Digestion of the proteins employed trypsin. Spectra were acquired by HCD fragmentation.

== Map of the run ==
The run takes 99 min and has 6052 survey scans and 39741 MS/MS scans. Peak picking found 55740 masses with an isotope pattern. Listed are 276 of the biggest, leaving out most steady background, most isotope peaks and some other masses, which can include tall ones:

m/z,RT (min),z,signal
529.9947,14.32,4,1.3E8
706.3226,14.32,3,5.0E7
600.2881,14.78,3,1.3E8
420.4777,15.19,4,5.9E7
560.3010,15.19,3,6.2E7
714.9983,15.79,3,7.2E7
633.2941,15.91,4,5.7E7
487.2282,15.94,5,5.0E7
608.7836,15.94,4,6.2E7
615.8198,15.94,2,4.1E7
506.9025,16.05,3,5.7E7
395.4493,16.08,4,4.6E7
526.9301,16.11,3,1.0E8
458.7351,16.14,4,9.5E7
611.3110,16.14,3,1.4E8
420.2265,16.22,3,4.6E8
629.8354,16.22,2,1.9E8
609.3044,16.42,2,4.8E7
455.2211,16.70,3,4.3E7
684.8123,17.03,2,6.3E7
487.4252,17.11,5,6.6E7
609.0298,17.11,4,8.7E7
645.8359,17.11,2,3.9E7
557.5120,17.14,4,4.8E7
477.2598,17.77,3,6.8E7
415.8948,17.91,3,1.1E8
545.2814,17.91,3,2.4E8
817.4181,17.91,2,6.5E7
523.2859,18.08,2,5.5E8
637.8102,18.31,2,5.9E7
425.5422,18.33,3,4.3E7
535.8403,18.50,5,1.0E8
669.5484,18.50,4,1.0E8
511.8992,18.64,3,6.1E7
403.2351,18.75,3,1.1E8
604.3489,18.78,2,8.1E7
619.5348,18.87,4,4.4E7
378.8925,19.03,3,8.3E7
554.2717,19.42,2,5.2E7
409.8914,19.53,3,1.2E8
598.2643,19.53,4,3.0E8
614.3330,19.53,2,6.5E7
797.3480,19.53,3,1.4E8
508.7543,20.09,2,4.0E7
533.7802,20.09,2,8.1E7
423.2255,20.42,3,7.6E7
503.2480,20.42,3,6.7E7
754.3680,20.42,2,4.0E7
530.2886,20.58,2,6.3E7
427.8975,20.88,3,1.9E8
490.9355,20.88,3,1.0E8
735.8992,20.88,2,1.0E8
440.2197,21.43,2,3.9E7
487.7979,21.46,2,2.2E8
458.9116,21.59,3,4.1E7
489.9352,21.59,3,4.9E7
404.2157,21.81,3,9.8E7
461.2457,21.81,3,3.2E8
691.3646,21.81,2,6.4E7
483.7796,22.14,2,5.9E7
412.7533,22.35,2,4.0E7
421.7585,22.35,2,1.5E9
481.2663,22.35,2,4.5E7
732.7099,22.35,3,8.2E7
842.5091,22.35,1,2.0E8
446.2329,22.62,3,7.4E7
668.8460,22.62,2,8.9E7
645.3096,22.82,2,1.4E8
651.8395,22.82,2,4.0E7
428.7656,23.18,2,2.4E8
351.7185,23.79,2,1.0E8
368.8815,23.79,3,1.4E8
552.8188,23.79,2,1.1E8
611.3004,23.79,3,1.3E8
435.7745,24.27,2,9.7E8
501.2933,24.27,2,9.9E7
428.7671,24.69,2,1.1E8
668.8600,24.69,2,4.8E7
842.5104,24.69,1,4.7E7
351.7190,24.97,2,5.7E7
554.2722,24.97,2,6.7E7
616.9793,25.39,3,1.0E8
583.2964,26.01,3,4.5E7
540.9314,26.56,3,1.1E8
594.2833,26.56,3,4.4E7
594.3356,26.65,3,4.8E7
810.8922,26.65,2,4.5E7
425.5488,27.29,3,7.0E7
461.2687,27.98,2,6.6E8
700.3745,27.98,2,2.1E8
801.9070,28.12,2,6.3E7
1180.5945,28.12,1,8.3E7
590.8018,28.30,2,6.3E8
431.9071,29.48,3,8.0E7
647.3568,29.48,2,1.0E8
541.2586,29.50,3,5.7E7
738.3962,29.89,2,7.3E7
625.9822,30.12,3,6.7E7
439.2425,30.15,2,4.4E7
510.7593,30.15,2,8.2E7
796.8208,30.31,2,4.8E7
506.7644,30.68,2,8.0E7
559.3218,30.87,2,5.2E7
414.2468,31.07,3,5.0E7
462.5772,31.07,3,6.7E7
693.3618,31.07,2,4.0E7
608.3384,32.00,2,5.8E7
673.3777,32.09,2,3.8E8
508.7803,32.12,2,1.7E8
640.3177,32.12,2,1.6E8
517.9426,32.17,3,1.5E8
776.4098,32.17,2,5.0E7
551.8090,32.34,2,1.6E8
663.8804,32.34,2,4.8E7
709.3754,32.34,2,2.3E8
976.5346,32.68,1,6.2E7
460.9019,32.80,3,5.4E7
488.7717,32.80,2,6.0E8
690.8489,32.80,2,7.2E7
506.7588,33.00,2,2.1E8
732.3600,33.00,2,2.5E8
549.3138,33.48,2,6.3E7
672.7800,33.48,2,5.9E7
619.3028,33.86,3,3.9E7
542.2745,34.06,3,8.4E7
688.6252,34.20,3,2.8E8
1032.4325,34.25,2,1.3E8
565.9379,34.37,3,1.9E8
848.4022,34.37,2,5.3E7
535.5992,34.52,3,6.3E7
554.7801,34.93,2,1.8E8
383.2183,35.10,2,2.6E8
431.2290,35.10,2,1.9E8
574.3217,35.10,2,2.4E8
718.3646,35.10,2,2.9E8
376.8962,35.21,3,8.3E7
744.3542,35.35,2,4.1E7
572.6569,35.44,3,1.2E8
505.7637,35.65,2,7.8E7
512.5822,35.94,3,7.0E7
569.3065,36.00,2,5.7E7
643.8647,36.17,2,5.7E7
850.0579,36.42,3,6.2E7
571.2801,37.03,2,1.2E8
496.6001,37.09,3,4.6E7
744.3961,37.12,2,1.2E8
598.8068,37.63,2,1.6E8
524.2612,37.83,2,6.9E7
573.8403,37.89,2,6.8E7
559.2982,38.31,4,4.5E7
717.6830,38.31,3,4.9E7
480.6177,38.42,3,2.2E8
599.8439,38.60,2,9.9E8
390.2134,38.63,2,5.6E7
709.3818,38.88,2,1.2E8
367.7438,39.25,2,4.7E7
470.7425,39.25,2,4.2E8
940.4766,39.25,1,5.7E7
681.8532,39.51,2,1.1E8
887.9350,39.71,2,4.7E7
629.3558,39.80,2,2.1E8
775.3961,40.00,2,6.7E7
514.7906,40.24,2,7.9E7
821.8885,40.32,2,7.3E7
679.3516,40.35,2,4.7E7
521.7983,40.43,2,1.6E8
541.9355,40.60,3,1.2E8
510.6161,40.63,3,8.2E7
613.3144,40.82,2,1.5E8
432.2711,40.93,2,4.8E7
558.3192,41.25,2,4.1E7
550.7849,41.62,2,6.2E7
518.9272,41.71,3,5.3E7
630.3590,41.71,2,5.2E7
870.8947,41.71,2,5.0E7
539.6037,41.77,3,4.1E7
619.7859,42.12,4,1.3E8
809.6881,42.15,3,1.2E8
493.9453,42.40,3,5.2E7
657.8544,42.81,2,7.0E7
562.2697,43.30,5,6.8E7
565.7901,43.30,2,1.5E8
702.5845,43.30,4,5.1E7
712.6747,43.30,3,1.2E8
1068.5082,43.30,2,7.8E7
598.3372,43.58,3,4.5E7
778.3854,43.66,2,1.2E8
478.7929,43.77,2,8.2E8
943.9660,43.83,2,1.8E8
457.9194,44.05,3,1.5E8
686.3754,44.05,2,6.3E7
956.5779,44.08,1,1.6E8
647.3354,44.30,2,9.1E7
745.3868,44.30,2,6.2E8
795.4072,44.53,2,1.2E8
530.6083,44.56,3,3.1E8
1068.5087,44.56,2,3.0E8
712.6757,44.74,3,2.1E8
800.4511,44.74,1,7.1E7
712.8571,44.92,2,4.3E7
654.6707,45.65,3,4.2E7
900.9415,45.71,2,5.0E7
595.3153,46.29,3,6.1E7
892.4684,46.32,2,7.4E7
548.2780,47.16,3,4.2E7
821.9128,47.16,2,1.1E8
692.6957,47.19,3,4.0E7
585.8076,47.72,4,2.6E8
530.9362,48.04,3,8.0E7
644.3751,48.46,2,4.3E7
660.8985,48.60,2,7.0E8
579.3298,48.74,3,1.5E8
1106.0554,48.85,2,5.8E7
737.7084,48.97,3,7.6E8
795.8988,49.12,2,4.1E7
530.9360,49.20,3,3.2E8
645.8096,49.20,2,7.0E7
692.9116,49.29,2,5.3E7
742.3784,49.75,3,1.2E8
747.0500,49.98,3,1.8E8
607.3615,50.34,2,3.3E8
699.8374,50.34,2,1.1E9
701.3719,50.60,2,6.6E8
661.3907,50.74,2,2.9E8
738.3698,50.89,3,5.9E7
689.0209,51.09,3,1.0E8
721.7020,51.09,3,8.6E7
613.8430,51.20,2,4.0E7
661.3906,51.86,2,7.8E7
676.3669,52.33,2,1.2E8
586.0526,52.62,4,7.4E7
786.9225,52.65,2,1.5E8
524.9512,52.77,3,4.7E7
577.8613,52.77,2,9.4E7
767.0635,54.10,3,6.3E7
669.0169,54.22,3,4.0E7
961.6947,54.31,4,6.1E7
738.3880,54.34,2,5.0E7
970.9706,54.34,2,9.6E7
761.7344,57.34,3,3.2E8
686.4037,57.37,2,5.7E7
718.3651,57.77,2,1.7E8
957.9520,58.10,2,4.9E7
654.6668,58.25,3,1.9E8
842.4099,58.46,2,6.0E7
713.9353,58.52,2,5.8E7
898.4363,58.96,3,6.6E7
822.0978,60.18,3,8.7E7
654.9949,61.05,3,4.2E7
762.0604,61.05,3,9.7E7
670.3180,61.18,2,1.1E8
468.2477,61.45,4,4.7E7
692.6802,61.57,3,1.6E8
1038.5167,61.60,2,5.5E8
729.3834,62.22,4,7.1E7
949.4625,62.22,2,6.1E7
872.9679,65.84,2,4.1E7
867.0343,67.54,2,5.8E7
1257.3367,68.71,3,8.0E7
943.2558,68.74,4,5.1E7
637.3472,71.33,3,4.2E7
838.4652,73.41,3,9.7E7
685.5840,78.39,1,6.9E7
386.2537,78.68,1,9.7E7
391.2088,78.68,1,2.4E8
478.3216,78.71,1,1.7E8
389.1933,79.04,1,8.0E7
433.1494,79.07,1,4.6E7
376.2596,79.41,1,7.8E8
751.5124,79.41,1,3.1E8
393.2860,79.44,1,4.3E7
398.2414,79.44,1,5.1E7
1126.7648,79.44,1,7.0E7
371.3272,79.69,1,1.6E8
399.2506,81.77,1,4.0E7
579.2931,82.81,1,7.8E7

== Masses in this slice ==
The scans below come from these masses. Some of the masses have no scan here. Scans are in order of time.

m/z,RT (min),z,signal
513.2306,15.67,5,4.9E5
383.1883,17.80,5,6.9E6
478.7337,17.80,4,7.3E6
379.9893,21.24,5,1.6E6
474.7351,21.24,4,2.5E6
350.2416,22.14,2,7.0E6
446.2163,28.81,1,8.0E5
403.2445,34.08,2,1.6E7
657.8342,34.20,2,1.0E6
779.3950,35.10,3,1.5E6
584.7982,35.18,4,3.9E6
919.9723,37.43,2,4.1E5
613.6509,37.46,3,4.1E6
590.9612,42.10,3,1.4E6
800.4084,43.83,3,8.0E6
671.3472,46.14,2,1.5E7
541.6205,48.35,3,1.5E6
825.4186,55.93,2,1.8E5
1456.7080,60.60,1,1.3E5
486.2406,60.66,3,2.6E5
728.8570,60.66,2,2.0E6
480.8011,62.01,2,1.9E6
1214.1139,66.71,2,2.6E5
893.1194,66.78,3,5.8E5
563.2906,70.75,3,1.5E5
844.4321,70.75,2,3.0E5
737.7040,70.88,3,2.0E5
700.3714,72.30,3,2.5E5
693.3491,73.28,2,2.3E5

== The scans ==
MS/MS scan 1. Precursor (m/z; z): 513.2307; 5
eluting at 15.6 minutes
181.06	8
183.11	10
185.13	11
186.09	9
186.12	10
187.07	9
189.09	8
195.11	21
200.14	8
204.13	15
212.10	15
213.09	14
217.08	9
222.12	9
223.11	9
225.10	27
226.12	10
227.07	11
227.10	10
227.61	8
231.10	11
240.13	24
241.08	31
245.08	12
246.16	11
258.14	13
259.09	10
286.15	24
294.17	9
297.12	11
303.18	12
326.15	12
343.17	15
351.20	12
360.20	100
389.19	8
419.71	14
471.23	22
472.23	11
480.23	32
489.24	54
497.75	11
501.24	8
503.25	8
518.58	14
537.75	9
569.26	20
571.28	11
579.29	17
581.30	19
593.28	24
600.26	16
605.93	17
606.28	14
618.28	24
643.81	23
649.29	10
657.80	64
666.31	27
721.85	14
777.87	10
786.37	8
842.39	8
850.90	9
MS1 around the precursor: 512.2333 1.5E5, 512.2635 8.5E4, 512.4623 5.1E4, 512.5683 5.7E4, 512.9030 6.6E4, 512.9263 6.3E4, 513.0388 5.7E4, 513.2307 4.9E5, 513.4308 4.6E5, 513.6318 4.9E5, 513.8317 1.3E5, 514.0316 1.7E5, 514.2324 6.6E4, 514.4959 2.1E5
Assignments: 186.09 GQ internal, 187.07 GE internal, 217.08 ED-28 internal, 227.07 ED-18 internal, 231.10 EE-28 internal, 240.13 EK-18 internal, 241.08 EE-18 internal, 245.08 ED internal, 258.14 EK internal, 259.09 EE internal, 286.15 y2-17, 294.17 b2, 303.18 y2, 343.17 y3-17, 360.20 y3, 419.71 b6^2, 471.23 y4-18, 480.23 b4, 489.24 y4, 593.28 b9^2, 618.28 y5, 649.29 b10-17^2, 657.80 b10^2, 721.85 b11^2, 786.37 b12^2, 842.39 b13-17^2, 850.90 b13^2
First choice: RHGEW(ox)RPSYEKEEDEEEGQR
Match confidence: likely, 65%

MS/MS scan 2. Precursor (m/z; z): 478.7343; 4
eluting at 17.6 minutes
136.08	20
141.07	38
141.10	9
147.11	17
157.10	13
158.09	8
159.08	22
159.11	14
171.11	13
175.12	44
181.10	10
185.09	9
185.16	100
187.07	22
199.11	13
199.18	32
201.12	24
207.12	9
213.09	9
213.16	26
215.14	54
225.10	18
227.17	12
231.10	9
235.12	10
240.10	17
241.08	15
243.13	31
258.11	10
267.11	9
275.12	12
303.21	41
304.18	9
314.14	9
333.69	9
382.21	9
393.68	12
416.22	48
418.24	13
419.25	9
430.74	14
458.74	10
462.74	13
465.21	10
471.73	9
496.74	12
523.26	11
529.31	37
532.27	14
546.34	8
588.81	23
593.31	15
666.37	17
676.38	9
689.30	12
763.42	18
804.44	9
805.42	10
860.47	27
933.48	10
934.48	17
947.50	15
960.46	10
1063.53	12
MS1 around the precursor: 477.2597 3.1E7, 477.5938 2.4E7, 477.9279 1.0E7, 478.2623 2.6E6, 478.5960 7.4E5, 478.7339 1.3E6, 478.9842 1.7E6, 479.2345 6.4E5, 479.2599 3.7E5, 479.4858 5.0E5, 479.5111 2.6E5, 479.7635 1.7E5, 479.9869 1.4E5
Assignments: 158.09 y1-17, 159.08 a2, 175.12 y1, 187.07 b2, 416.22 y4-64, 430.74 y8-64^2, 462.74 y8^2, 529.31 y5-64, 593.31 y5, 666.37 y6-64, 763.42 y7-64, 860.47 y8-64, 947.50 y9-64
First choice: ADLPTEHHSPPHISAM(ox)R
Match confidence: very likely, 90%

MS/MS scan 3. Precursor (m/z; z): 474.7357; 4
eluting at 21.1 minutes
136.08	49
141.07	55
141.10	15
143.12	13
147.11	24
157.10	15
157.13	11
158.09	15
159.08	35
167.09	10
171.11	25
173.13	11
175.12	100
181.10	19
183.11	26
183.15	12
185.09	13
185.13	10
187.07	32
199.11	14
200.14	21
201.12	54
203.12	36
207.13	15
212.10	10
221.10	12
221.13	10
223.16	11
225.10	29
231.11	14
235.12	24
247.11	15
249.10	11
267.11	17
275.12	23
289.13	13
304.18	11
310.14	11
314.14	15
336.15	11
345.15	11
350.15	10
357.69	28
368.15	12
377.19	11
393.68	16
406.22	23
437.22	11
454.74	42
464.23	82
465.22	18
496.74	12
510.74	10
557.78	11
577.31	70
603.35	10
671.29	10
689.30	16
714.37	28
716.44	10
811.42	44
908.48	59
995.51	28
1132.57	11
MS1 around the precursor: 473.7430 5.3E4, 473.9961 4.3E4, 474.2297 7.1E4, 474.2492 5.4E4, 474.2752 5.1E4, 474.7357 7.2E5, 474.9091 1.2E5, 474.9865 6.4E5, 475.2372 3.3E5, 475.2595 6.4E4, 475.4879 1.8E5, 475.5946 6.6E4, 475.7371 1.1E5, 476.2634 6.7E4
Compared with scan 2, this peptide measures about 15.99 Da lighter. The peaks in common include scan 2's b2 and y1. Moved by the same mass, divided by the ion's charge: scan 2's y5 to 577.31, y8^2 to 454.74.
Assignments: 157.10 SP-28 internal, 159.08 a2, 171.11 PT-28 internal, 173.13 IS-28 internal, 175.12 y1, 181.10 PT-18 internal, 183.11 IS-18 internal, 185.09 SP internal, 187.07 b2, 199.11 PT internal, 201.12 IS internal, 207.13 PH-28 internal, 225.10 HS internal, 235.12 PH internal, 249.10 EH-18 internal, 267.11 EH internal, 275.12 HH internal, 289.13 y2-17, 350.15 TEH-18 internal, 357.69 y6^2, 368.15 TEH internal, 377.19 y3, 406.22 y7^2, 454.74 y8^2, 464.23 y4, 557.78 y10-18^2, 577.31 y5, 689.30 PTEHHS internal, 714.37 y6, 811.42 y7, 908.48 y8, 995.51 y9, 1132.57 y10
First choice: ADLPTEHHSPPHISAMR
Match confidence: near certain, 99%

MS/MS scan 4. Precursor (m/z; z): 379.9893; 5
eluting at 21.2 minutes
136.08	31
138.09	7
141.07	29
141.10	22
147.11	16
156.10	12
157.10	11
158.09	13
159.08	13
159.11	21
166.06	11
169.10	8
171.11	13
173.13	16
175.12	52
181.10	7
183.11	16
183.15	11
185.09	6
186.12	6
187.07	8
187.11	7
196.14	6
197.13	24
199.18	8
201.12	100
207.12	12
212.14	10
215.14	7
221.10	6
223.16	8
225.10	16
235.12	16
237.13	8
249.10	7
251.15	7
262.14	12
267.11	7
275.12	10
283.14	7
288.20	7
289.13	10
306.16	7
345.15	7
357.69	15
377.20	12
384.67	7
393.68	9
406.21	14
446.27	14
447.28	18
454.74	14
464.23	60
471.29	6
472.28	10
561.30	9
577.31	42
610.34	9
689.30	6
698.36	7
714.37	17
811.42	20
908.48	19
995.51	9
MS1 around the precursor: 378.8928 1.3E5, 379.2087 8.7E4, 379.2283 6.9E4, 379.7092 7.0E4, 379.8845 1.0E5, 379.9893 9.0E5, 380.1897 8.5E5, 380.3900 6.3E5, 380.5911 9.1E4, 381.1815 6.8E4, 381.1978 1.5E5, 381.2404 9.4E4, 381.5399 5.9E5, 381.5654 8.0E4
Same neutral mass as scan 3, at another charge and at about the same time. Recurring here: scan 3's y5, y6, y6^2, y7, y7^2, y8, y8^2 and y9.
Assignments: 158.09 y1-17, 159.08 a2, 175.12 y1, 187.07 b2, 289.13 y2-17, 306.16 y2, 357.69 y6^2, 377.20 y3, 406.21 y7^2, 454.74 y8^2, 464.23 y4, 577.31 y5, 689.30 PTEHHS internal, 714.37 y6, 811.42 y7, 908.48 y8, 995.51 y9
First choice: ADLPTEHHSPPHISAMR
Match confidence: near certain, 99%

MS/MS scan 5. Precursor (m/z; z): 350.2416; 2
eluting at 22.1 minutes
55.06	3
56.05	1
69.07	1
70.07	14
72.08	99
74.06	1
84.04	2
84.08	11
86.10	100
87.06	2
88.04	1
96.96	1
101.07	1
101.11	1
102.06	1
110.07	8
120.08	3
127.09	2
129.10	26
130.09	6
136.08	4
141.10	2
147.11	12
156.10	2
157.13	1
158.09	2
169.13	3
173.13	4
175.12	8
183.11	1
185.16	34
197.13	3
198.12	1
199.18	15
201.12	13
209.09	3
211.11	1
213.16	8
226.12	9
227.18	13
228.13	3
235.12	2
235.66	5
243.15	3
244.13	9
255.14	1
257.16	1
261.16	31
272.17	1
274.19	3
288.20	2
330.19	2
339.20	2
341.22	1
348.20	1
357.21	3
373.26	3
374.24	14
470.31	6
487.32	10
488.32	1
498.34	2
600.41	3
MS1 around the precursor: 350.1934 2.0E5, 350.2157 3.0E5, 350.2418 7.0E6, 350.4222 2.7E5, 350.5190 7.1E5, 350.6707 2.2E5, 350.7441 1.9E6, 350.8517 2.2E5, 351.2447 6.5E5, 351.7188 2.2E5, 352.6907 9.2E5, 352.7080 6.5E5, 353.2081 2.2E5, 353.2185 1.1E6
Assignments: nothing assigned
First choice: unidentified

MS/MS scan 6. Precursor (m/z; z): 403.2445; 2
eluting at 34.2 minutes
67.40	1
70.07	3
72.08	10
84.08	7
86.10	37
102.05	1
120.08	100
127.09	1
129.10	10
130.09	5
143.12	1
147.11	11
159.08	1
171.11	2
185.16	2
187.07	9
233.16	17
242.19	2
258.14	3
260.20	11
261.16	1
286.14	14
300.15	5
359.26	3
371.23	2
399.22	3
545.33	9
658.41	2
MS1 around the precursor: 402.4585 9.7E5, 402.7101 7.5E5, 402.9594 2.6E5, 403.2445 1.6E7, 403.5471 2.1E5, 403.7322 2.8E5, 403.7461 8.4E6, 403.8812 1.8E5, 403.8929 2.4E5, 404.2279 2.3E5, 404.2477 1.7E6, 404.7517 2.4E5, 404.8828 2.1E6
Assignments: 72.08 imm. V, 84.08 imm. K-17, 86.10 imm. L/I, 102.05 imm. E, 120.08 imm. F, 129.10 y1-18, 130.09 y1-17, 143.12 LG-28 internal, 147.11 y1, 159.08 GE-28 internal, 171.11 LG internal, 187.07 GE internal, 233.16 a2, 242.19 y2-18, 260.20 y2, 261.16 b2, 286.14 GEV internal, 300.15 LGE internal, 359.26 y3, 399.22 LGEV internal, 545.33 y5, 658.41 y6
First choice: FLGEVLK
Match confidence: near certain, 99%

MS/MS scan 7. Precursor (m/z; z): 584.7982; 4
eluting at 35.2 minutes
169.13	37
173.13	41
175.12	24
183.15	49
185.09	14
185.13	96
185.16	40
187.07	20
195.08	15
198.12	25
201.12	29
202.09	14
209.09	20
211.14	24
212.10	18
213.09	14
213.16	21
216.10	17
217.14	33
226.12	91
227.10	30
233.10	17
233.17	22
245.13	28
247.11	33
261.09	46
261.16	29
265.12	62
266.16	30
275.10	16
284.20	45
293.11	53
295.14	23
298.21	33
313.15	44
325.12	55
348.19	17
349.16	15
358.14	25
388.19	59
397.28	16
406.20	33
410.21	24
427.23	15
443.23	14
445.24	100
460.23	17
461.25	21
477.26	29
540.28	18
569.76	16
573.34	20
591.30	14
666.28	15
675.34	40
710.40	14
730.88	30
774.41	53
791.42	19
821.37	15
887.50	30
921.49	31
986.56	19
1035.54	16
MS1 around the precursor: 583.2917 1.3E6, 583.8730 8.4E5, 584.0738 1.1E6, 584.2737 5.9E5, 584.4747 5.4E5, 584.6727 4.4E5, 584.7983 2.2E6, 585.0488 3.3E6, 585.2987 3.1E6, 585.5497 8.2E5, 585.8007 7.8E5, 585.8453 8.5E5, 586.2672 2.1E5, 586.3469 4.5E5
Assignments: 261.16 y2, 265.12 a2, 275.10 b2-18, 293.11 b2, 295.14 PQS-18 internal, 313.15 PQS internal, 348.19 y3, 349.16 PNH internal, 358.14 MEP internal, 388.19 b3-18, 406.20 b3, 427.23 y4-18, 443.23 QSIN internal, 445.24 y4, 461.25 y8^2, 477.26 PNHK internal, 540.28 PQSIN internal, 573.34 y5, 666.28 b5, 710.40 y6, 730.88 y13^2, 921.49 y8, 1035.54 y9
First choice: EYLMEPLPQSINPNHKPSNK
Match confidence: near certain, 99%

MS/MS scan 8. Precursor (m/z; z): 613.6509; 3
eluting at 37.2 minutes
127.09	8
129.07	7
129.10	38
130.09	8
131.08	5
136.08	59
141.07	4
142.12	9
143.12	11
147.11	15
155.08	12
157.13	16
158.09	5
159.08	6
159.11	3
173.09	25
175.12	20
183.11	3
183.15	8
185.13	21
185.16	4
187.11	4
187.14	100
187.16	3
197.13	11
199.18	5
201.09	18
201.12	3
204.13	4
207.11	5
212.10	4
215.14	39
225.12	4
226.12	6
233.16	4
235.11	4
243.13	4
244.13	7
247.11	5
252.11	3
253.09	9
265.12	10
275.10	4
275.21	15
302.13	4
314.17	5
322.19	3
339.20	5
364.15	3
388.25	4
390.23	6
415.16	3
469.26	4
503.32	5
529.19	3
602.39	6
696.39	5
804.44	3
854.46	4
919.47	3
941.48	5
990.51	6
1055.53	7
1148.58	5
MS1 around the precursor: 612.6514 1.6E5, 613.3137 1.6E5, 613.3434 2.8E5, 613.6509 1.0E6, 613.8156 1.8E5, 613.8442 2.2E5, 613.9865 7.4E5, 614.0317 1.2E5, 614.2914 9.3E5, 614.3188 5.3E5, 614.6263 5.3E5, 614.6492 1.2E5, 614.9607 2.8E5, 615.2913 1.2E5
Assignments: 129.10 y1-18, 130.09 y1-17, 131.08 GT-28 internal, 136.08 imm. Y, 141.07 GT-18 internal, 147.11 y1, 155.08 TA-18 internal, 157.13 IA-28 internal, 159.08 GT internal, 173.09 TA internal, 185.13 IA internal, 187.11 y3-17^2, 187.14 a2, 197.13 b2-18, 201.09 AE internal, 215.14 b2, 244.13 DK internal, 275.21 y2, 302.13 SDV internal, 314.17 IAE internal, 364.15 AEY internal, 390.23 y3, 503.32 y4, 602.39 y5, 804.44 y7, 919.47 y8, 990.51 y9, 1148.58 y11
First choice: TIIAEYGTADSDVLDKK
Match confidence: near certain, 99%

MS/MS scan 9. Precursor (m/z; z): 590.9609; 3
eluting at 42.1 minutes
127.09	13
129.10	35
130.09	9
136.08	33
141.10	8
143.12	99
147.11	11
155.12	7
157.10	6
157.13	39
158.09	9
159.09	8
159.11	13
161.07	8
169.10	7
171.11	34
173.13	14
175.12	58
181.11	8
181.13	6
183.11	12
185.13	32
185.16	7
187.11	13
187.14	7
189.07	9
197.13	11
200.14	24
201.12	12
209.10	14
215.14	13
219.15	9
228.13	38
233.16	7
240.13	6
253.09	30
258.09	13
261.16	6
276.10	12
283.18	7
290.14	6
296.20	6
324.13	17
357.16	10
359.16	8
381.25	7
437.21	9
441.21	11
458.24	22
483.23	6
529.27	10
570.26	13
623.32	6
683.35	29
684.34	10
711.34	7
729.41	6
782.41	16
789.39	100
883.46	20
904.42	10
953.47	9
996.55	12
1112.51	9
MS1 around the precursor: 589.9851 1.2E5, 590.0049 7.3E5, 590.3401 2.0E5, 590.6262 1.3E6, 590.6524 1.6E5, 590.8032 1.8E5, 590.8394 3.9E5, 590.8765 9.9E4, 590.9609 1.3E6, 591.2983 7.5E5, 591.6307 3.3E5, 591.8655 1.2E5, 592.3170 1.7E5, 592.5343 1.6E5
Assignments: 136.08 imm. Y, 141.10 AP-28 internal, 143.12 a2, 157.13 IA-28 internal, 158.09 y1-17, 159.11 SV-28 internal, 161.07 GM-28 internal, 169.10 AP internal, 171.11 b2, 175.12 y1, 181.11 AH-28 internal, 185.13 IA internal, 187.11 SV internal, 189.07 GM internal, 200.14 a3, 209.10 AH internal, 228.13 b3, 240.13 APA internal, 253.09 HD internal, 258.09 GMS-18 internal, 276.10 GMS internal, 290.14 y2, 324.13 AHD internal, 437.21 IAHD internal, 441.21 y4-17, 458.24 y4, 529.27 y5, 789.39 y7, 904.42 y8, 1112.51 y10
First choice: GLGMSVIAHDPYAPADR via the M+1 peak
Match confidence: near certain, 99%

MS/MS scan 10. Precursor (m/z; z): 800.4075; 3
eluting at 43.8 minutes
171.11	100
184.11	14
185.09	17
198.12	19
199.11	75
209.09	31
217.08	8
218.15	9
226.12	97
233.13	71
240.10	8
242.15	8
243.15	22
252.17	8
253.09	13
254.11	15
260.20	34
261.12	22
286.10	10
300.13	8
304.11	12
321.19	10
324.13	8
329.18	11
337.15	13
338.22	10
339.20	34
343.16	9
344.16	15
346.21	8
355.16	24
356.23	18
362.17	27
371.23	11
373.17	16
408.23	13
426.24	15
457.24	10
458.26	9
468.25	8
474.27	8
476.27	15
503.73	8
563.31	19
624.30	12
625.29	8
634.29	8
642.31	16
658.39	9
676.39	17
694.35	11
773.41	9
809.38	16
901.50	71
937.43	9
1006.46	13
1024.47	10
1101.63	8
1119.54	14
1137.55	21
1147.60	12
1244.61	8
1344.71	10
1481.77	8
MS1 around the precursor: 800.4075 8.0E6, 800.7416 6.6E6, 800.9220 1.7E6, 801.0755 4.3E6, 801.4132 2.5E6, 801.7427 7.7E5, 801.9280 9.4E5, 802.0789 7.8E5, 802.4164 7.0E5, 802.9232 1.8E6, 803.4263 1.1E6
Assignments: 171.11 a2, 199.11 b2, 260.20 y2, 286.10 SSE-18 internal, 304.11 SSE internal, 324.13 AHD internal, 329.18 QSL internal, 339.20 LPQ internal, 344.16 b3-18, 362.17 b3, 371.23 y3-18, 373.17 PSST internal, 458.26 y4-18, 476.27 y4, 563.31 y5, 642.31 PQLSSE internal, 658.39 y6-18, 676.39 y6, 901.50 y8, 1101.63 y10, 1344.71 y12, 1481.77 y13
First choice: TPYPSSTIAHDQSLPQLSSEIK
Match confidence: very likely, 90%

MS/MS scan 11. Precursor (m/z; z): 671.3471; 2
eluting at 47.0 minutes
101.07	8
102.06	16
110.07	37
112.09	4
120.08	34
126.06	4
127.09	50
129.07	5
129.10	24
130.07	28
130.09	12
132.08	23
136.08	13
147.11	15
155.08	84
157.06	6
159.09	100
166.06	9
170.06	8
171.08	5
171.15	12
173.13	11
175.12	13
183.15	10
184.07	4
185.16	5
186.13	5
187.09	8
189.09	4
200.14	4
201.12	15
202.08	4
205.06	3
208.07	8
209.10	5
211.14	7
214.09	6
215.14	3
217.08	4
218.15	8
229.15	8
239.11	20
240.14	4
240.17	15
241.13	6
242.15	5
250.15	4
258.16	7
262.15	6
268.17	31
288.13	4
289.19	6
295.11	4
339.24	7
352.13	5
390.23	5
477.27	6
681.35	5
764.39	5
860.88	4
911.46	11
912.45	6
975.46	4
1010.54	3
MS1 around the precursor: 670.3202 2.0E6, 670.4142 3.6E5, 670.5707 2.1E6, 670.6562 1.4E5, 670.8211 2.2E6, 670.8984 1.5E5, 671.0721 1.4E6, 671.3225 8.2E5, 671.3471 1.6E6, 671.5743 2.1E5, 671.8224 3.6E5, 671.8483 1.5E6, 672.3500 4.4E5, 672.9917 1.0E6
Assignments: 120.08 imm. F, 127.09 a2, 129.10 y1-18, 130.09 y1-17, 147.11 y1, 155.08 b2, 200.14 y2-18, 201.12 y2-17, 218.15 y2, 240.17 a3, 250.15 b3-18, 268.17 b3, 289.19 y3, 352.13 FM(ox)G internal, 390.23 y4, 477.27 y5, 681.35 y7, 764.39 y8-64, 911.46 y9-64, 975.46 y9, 1010.54 y10-64
First choice: GPLVFM(ox)GFSTAAK
Match confidence: near certain, 99%

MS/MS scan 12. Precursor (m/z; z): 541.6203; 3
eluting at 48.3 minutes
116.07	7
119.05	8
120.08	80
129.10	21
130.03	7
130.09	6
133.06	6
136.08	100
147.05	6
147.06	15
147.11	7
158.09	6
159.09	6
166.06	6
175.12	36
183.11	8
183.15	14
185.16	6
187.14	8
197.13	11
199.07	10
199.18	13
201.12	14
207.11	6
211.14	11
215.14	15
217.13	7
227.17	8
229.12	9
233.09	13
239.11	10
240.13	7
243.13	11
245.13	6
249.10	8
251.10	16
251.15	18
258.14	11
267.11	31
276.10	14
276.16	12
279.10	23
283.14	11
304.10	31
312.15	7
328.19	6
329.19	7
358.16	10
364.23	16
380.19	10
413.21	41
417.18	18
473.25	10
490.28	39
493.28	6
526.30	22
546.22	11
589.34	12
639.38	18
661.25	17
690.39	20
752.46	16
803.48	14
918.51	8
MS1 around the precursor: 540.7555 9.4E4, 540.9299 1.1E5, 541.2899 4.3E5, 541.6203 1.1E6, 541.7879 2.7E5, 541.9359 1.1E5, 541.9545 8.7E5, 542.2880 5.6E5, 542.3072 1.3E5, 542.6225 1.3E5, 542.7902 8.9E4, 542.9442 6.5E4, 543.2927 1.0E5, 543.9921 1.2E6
Assignments: 129.10 y1-18, 130.09 y1-17, 147.11 y1, 207.11 y3^2, 258.14 y2-18, 276.10 a2, 276.16 y2, 304.10 b2, 358.16 LED internal, 364.23 IIH internal, 380.19 IHE internal, 413.21 y3, 417.18 b3, 526.30 y4, 546.22 b4, 639.38 y5, 661.25 b5, 752.46 y6
First choice: C(cam)E(me)LEDPLIIIHEK
Match confidence: very likely, 90%

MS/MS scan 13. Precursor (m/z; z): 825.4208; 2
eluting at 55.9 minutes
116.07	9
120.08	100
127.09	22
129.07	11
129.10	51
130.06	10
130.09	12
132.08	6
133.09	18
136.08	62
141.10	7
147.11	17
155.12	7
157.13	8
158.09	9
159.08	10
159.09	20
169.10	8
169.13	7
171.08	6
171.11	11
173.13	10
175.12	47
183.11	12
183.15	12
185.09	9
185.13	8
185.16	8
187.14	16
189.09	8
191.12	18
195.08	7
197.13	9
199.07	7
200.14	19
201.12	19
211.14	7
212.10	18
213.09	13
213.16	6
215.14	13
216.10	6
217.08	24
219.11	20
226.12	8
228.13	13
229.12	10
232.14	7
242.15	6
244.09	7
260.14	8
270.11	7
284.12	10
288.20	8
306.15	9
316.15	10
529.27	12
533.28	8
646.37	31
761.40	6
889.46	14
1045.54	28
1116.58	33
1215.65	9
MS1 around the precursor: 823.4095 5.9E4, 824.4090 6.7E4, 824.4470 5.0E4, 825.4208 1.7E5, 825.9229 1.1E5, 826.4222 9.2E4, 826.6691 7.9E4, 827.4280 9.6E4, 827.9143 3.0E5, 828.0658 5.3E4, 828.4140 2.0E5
Assignments: 120.08 imm. F, 158.09 y1-17, 175.12 y1, 191.12 a2, 219.11 b2, 228.13 VAG internal, 232.14 y2, 306.15 b3, 316.15 SEV internal, 533.28 y5, 646.37 y6, 1045.54 y10, 1116.58 y11, 1215.65 y12
First choice: FASEVAGVQDLGMLGR
Match confidence: near certain, 99%

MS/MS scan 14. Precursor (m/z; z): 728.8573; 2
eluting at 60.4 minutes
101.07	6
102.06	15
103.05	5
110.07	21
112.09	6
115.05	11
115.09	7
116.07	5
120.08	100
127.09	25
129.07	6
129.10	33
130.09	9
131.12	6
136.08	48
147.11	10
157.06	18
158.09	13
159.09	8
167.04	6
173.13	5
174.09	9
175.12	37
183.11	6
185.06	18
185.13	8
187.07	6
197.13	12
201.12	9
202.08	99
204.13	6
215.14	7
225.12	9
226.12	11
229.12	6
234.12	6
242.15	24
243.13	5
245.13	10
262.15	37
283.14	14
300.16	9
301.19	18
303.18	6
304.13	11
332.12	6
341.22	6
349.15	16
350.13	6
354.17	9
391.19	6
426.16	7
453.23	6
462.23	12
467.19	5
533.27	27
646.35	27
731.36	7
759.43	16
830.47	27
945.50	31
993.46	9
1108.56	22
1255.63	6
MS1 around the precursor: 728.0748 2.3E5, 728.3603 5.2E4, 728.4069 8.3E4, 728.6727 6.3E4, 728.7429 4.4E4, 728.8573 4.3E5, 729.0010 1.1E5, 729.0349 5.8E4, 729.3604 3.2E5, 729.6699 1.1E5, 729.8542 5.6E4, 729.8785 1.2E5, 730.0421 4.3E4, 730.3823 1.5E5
Assignments: 102.06 imm. E, 112.09 imm. R-17, 120.08 imm. F, 136.08 imm. Y, 158.09 y1-17, 174.09 a2, 175.12 y1, 185.06 b2-17, 185.13 AL internal, 187.07 DA internal, 202.08 b2, 245.13 y2-17, 262.15 y2, 300.16 DAL internal, 332.12 b3-17, 349.15 b3, 391.19 y3, 426.16 FYD internal, 462.23 y4, 533.27 y5, 646.35 y6, 759.43 y7, 830.47 y8, 945.50 y9, 1108.56 y10, 1255.63 y11
First choice: SNFYDALLAAESR
Match confidence: near certain, 99%

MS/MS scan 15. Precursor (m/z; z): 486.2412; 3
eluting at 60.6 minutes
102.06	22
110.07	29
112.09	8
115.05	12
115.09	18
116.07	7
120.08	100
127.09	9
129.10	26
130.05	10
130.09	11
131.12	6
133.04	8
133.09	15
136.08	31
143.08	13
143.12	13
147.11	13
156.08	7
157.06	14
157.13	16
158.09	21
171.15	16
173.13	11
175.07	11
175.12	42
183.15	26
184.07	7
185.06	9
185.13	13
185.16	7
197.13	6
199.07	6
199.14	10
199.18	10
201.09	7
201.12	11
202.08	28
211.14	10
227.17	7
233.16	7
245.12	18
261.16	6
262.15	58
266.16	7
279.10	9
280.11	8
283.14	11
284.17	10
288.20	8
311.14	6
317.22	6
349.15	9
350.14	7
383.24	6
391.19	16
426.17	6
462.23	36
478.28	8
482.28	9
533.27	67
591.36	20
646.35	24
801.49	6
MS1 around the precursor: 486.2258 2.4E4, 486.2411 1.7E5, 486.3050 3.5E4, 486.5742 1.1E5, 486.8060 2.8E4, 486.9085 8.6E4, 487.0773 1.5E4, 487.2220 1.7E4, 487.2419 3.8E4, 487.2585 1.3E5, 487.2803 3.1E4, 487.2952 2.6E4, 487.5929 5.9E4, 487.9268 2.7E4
The same neutral mass as scan 14, in a different charge state and at about the same time. The peaks in common include scan 14's b2, b3, y1, y2, y3, y4, y5 and y6.
Assignments: 102.06 imm. E, 112.09 imm. R-17, 115.09 AA-28 internal, 120.08 imm. F, 136.08 imm. Y, 143.08 AA internal, 157.13 AL-28 internal, 158.09 y1-17, 175.12 y1, 184.07 b2-18, 185.06 b2-17, 185.13 AL internal, 199.18 LL-28 internal, 201.09 AE internal, 202.08 b2, 227.17 LL internal, 245.12 y2-17, 262.15 y2, 279.10 YD internal, 283.14 FY-28 internal, 311.14 FY internal, 349.15 b3, 350.14 YDA internal, 391.19 y3, 426.17 FYD internal, 462.23 y4, 533.27 y5, 646.35 y6
First choice: SNFYDALLAAESR
Match confidence: near certain, 99%

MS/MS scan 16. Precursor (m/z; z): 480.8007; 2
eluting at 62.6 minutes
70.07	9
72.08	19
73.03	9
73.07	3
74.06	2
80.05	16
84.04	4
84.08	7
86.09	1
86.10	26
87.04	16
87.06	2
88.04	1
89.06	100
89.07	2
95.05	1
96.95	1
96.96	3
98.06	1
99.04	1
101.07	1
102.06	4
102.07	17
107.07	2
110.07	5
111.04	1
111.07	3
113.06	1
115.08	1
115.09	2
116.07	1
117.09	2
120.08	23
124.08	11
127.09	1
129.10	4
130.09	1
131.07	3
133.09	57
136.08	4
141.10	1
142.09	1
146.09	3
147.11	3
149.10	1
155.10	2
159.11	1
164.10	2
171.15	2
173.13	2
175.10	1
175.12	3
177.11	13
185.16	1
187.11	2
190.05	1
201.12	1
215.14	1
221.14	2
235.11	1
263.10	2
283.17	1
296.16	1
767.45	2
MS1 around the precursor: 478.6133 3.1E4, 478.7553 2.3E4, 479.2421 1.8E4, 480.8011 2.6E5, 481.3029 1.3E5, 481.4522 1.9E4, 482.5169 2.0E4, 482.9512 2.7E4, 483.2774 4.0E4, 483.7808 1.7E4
Assignments: nothing assigned
First choice: unidentified

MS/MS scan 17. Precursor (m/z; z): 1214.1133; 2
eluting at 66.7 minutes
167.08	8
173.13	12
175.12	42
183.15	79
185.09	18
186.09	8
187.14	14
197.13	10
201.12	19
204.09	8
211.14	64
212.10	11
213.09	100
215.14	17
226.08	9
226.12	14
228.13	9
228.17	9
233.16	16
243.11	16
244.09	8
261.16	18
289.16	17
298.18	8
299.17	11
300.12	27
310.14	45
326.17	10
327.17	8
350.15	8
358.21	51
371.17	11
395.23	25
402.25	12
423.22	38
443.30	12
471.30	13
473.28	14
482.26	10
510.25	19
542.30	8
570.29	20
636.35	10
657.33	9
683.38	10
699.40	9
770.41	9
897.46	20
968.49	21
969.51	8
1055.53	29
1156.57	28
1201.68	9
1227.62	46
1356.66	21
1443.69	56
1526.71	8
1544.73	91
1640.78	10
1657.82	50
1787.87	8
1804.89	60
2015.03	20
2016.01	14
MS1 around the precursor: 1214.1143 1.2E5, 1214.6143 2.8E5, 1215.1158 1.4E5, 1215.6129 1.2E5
Assignments: 167.08 SP-18 internal, 173.13 a2, 175.12 y1, 183.15 PI-28 internal, 185.09 SP internal, 186.09 AGG internal, 187.14 LT-28 internal, 197.13 LT-18 internal, 201.12 b2, 211.14 PI internal, 213.09 PD internal, 215.14 LT internal, 228.13 IN internal, 233.16 IF-28 internal, 261.16 IF internal, 289.16 y2, 298.18 b3, 299.17 AIN internal, 300.12 SPD internal, 310.14 PDP internal, 326.17 DPI internal, 358.21 PIF internal, 402.25 y3, 423.22 PDPI internal, 471.30 PIFL internal, 473.28 y4, 482.26 a5, 510.25 b5, 570.29 PDPIF internal, 636.35 y5, 683.38 PDPIFL internal, 770.41 b7, 897.46 y8, 968.49 y9, 1055.53 y10, 1156.57 y11, 1227.62 y12, 1356.66 y13, 1443.69 y14, 1526.71 y15-18, 1544.73 y15, 1640.78 y16-17, 1657.82 y16, 1787.87 y17-17, 1804.89 y17, 2015.03 y19
First choice: ISPDPIFLTSEATSAGGFYAINR
Match confidence: near certain, 99%

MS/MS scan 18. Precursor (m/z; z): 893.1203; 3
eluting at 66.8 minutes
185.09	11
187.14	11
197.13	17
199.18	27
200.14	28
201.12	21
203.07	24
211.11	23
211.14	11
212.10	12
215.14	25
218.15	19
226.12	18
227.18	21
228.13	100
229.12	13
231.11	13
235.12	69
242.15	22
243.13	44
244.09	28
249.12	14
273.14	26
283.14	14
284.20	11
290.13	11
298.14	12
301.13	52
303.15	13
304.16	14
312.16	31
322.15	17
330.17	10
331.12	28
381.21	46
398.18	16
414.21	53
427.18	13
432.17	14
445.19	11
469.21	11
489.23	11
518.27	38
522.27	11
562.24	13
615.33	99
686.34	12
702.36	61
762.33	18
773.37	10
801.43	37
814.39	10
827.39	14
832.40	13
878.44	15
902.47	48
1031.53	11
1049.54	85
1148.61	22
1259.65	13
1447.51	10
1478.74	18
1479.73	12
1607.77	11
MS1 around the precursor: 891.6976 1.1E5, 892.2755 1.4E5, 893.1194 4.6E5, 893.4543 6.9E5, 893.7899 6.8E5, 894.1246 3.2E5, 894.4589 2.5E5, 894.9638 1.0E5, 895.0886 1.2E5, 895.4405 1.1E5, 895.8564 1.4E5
Assignments: 185.09 SP internal, 199.18 IL-28 internal, 200.14 a2, 201.12 y2-17, 203.07 SD internal, 211.11 b2-17, 215.14 LE-28 internal, 218.15 y2, 227.18 IL internal, 228.13 b2, 231.11 FT-18 internal, 235.12 PH internal, 242.15 AGI internal, 243.13 LE internal, 244.09 DQ internal, 249.12 FT internal, 273.14 NW-28 internal, 284.20 GIL internal, 301.13 NW internal, 303.15 MK(carb) internal, 322.15 SPH internal, 331.12 SDQ internal, 381.21 y3, 398.18 PHY internal, 414.21 b3, 432.17 NWM internal, 445.19 LESD internal, 489.23 WMK(carb) internal, 518.27 y4, 615.33 y5, 702.36 y6, 801.43 y7, 827.39 b7-17, 902.47 y8, 1031.53 y9-18, 1049.54 y9, 1148.61 y10, 1259.65 y11-17, 1478.74 y13, 1607.77 y14
First choice: INWMK(carb)AGILESDQVFTVSPHYAK
Match confidence: very likely, 85%

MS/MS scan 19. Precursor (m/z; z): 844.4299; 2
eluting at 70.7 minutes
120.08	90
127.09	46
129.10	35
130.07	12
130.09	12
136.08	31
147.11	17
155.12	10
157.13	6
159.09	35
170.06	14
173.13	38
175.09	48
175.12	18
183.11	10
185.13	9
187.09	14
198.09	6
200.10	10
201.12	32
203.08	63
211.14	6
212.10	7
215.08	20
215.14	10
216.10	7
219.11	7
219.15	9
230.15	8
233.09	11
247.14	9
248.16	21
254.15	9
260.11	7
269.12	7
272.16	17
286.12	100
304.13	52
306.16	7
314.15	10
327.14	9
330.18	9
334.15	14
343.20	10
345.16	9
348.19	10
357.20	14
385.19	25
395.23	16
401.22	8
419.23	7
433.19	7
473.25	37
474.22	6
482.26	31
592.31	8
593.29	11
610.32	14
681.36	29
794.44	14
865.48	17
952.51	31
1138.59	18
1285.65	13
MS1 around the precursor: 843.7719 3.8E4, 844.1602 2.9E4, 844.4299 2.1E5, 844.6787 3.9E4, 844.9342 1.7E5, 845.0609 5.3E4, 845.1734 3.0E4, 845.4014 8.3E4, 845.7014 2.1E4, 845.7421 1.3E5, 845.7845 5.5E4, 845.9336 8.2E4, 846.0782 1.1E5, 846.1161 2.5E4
Assignments: 120.08 imm. F, 129.10 y1-18, 130.09 y1-17, 147.11 y1, 157.13 AL-28 internal, 159.09 imm. W, 173.13 TV-28 internal, 175.09 a2, 183.11 TV-18 internal, 185.13 AL internal, 198.09 QS-18 internal, 200.10 AQ internal, 201.12 TV internal, 203.08 b2, 215.08 MT-18 internal, 216.10 QS internal, 219.15 VF-28 internal, 230.15 y2-18, 233.09 MT internal, 247.14 VF internal, 248.16 y2, 254.15 SAL-18 internal, 272.16 SAL internal, 286.12 b3-18, 304.13 b3, 306.16 FW-28 internal, 327.14 WSA-18 internal, 330.18 TVF-18 internal, 334.15 FW internal, 343.20 SALA internal, 345.16 WSA internal, 348.19 TVF internal, 385.19 b4-18, 395.23 y3, 482.26 y4, 592.31 y5-18, 593.29 y5-17, 610.32 y5, 681.36 y6, 794.44 y7, 865.48 y8, 952.51 y9, 1138.59 y10, 1285.65 y11
First choice: AMTVFWSALAQSFTK
Match confidence: near certain, 99%

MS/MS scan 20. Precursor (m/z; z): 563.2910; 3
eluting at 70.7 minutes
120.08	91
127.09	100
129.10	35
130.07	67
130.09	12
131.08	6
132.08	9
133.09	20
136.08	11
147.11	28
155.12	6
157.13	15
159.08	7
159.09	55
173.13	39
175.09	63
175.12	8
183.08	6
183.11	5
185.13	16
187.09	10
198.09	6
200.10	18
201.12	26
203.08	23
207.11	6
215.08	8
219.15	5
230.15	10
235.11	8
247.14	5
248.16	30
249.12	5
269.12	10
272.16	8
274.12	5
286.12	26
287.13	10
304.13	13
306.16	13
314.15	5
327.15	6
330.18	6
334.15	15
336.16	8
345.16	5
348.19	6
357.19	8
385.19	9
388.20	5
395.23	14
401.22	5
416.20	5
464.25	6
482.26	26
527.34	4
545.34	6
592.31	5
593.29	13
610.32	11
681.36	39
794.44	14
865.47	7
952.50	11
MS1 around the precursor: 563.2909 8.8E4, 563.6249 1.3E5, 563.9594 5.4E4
Same neutral mass as scan 19, at another charge and at about the same time. The peaks in common include scan 19's y2, y3, y4, y5, y6, y7, y8 and y9.
Assignments: 120.08 imm. F, 129.10 y1-18, 130.09 y1-17, 131.08 SA-28 internal, 147.11 y1, 157.13 AL-28 internal, 159.08 SA internal, 159.09 imm. W, 173.13 TV-28 internal, 175.09 a2, 183.11 TV-18 internal, 185.13 AL internal, 200.10 AQ internal, 201.12 TV internal, 203.08 b2, 207.11 SF-28 internal, 219.15 VF-28 internal, 230.15 y2-18, 235.11 SF internal, 247.14 VF internal, 248.16 y2, 249.12 FT internal, 269.12 AQS-18 internal, 272.16 SAL internal, 274.12 WS internal, 286.12 b3-18, 287.13 AQS internal, 304.13 b3, 306.16 FW-28 internal, 327.15 WSA-18 internal, 330.18 TVF-18 internal, 334.15 FW internal, 336.16 SFT internal, 345.16 WSA internal, 348.19 TVF internal, 385.19 b4-18, 395.23 y3, 464.25 y4-18, 482.26 y4, 592.31 y5-18, 593.29 y5-17, 610.32 y5, 681.36 y6, 794.44 y7, 865.47 y8, 952.50 y9
First choice: AMTVFWSALAQSFTK
Match confidence: near certain, 99%

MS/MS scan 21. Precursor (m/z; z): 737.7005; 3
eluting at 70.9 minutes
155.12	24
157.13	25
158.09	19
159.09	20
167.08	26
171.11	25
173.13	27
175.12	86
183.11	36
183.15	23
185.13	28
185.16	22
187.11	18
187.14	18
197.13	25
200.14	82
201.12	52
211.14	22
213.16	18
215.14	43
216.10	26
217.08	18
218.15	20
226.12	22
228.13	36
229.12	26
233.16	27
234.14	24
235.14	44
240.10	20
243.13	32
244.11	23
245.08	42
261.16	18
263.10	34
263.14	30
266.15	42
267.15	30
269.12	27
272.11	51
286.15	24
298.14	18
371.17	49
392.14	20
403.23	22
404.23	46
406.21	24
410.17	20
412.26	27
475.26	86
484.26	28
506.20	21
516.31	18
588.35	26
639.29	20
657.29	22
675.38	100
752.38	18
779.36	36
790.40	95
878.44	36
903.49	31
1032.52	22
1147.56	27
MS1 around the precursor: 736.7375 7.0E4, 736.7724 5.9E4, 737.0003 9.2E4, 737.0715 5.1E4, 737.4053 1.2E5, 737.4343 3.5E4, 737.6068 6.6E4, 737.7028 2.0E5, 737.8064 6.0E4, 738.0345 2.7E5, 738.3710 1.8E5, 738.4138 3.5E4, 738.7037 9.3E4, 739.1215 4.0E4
Assignments: 158.09 y1-17, 175.12 y1, 216.10 b2, 269.12 b3-18, 286.15 y2-17, 371.17 PC(pam)V internal, 392.14 FDE internal, 404.23 y3, 410.17 FFD internal, 475.26 y4, 484.26 PC(pam)VL internal, 588.35 y5, 639.29 b6-18, 657.29 b6, 675.38 y6, 752.38 b7-18, 790.40 y7, 903.49 y8, 1032.52 y9, 1147.56 y10
First choice: QSAPC(pam)VLFFDELDSIATQR
Match confidence: likely, 70%

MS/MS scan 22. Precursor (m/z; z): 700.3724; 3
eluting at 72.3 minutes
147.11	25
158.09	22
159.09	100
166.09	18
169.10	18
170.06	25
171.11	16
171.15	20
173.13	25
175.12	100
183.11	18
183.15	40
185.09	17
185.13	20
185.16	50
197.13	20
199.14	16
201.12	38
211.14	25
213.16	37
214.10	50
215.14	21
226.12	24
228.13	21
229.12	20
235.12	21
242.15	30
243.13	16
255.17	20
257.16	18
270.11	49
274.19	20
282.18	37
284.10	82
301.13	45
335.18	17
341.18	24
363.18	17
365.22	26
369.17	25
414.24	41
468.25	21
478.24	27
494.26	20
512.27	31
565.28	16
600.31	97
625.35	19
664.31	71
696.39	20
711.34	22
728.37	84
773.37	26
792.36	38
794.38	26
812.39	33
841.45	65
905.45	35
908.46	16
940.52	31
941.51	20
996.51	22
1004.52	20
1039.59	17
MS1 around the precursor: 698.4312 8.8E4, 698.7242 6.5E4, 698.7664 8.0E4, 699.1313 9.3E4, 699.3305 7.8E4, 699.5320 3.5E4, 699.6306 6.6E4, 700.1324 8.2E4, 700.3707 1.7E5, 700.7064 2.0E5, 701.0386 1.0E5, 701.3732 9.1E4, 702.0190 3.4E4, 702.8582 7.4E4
Assignments: 158.09 y1-17, 159.09 imm. W, 175.12 y1, 257.16 y2-17, 274.19 y2, 282.18 PLA internal, 284.10 b2-17, 301.13 b2, 414.24 y4-64, 478.24 y4, 512.27 PLATE internal, 565.28 b5-17, 600.31 y6-64, 625.35 PLATEI internal, 664.31 y6, 728.37 y7-64, 792.36 y7, 794.38 b7-18, 812.39 b7, 841.45 y8-64, 905.45 y8, 908.46 b8-17, 940.52 y9-64, 996.51 b9, 1004.52 y9, 1039.59 y10-64
First choice: WNPLATEIAVVLQGEGM(ox)VR
Match confidence: near certain, 99%

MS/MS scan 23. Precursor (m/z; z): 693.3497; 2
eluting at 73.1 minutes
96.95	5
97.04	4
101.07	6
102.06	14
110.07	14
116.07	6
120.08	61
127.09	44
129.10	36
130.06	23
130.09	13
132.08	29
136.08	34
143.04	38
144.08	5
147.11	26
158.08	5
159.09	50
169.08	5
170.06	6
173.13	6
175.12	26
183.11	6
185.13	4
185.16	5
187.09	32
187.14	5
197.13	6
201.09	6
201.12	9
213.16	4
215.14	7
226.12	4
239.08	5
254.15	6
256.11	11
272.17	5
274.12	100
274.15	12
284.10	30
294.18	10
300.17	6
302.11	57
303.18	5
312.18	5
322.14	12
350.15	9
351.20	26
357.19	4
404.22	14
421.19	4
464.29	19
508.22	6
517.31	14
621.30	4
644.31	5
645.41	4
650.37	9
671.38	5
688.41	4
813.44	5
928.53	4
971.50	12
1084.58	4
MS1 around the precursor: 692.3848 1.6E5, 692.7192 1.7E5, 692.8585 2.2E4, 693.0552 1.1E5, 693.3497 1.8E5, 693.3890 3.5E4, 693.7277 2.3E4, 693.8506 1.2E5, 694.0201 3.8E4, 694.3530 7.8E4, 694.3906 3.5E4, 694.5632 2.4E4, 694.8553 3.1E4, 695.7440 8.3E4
Assignments: 120.08 imm. F, 129.10 y1-18, 130.09 y1-17, 136.08 imm. Y, 147.11 y1, 159.09 imm. W, 173.13 LS-28 internal, 183.11 LS-18 internal, 201.12 LS internal, 272.17 WL-28 internal, 274.12 a2, 284.10 b2-18, 294.18 y2, 300.17 WL internal, 302.11 b2, 350.15 YW internal, 351.20 y3, 357.19 WLG internal, 421.19 AYW internal, 464.29 y4, 508.22 SAYW internal, 650.37 y5, 813.44 y6, 971.50 y8, 1084.58 y9
First choice: DWLSAYWLGFK
Match confidence: near certain, 99%

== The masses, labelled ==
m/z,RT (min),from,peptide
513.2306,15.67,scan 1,RHGEW(ox)RPSYEKEEDEEEGQR (uncertain)
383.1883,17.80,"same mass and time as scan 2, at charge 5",ADLPTEHHSPPHISAM(ox)R
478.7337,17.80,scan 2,ADLPTEHHSPPHISAM(ox)R
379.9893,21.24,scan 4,ADLPTEHHSPPHISAMR
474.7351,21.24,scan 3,ADLPTEHHSPPHISAMR
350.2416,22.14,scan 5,unlabelled
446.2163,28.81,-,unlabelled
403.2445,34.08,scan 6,FLGEVLK
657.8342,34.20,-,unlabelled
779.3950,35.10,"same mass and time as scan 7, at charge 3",EYLMEPLPQSINPNHKPSNK
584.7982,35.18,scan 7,EYLMEPLPQSINPNHKPSNK
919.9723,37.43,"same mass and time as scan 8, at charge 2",TIIAEYGTADSDVLDKK
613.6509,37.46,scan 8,TIIAEYGTADSDVLDKK
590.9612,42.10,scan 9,GLGMSVIAHDPYAPADR via the M+1 peak
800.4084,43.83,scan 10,TPYPSSTIAHDQSLPQLSSEIK
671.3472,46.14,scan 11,GPLVFM(ox)GFSTAAK
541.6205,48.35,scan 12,C(cam)E(me)LEDPLIIIHEK
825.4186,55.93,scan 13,FASEVAGVQDLGMLGR
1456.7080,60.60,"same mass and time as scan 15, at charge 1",SNFYDALLAAESR
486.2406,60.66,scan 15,SNFYDALLAAESR
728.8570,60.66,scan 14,SNFYDALLAAESR
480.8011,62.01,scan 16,unlabelled
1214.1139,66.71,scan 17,ISPDPIFLTSEATSAGGFYAINR
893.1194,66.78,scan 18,INWMK(carb)AGILESDQVFTVSPHYAK
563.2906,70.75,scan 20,AMTVFWSALAQSFTK
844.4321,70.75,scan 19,AMTVFWSALAQSFTK
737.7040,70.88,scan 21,QSAPC(pam)VLFFDELDSIATQR (uncertain)
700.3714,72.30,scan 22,WNPLATEIAVVLQGEGM(ox)VR
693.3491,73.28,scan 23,DWLSAYWLGFK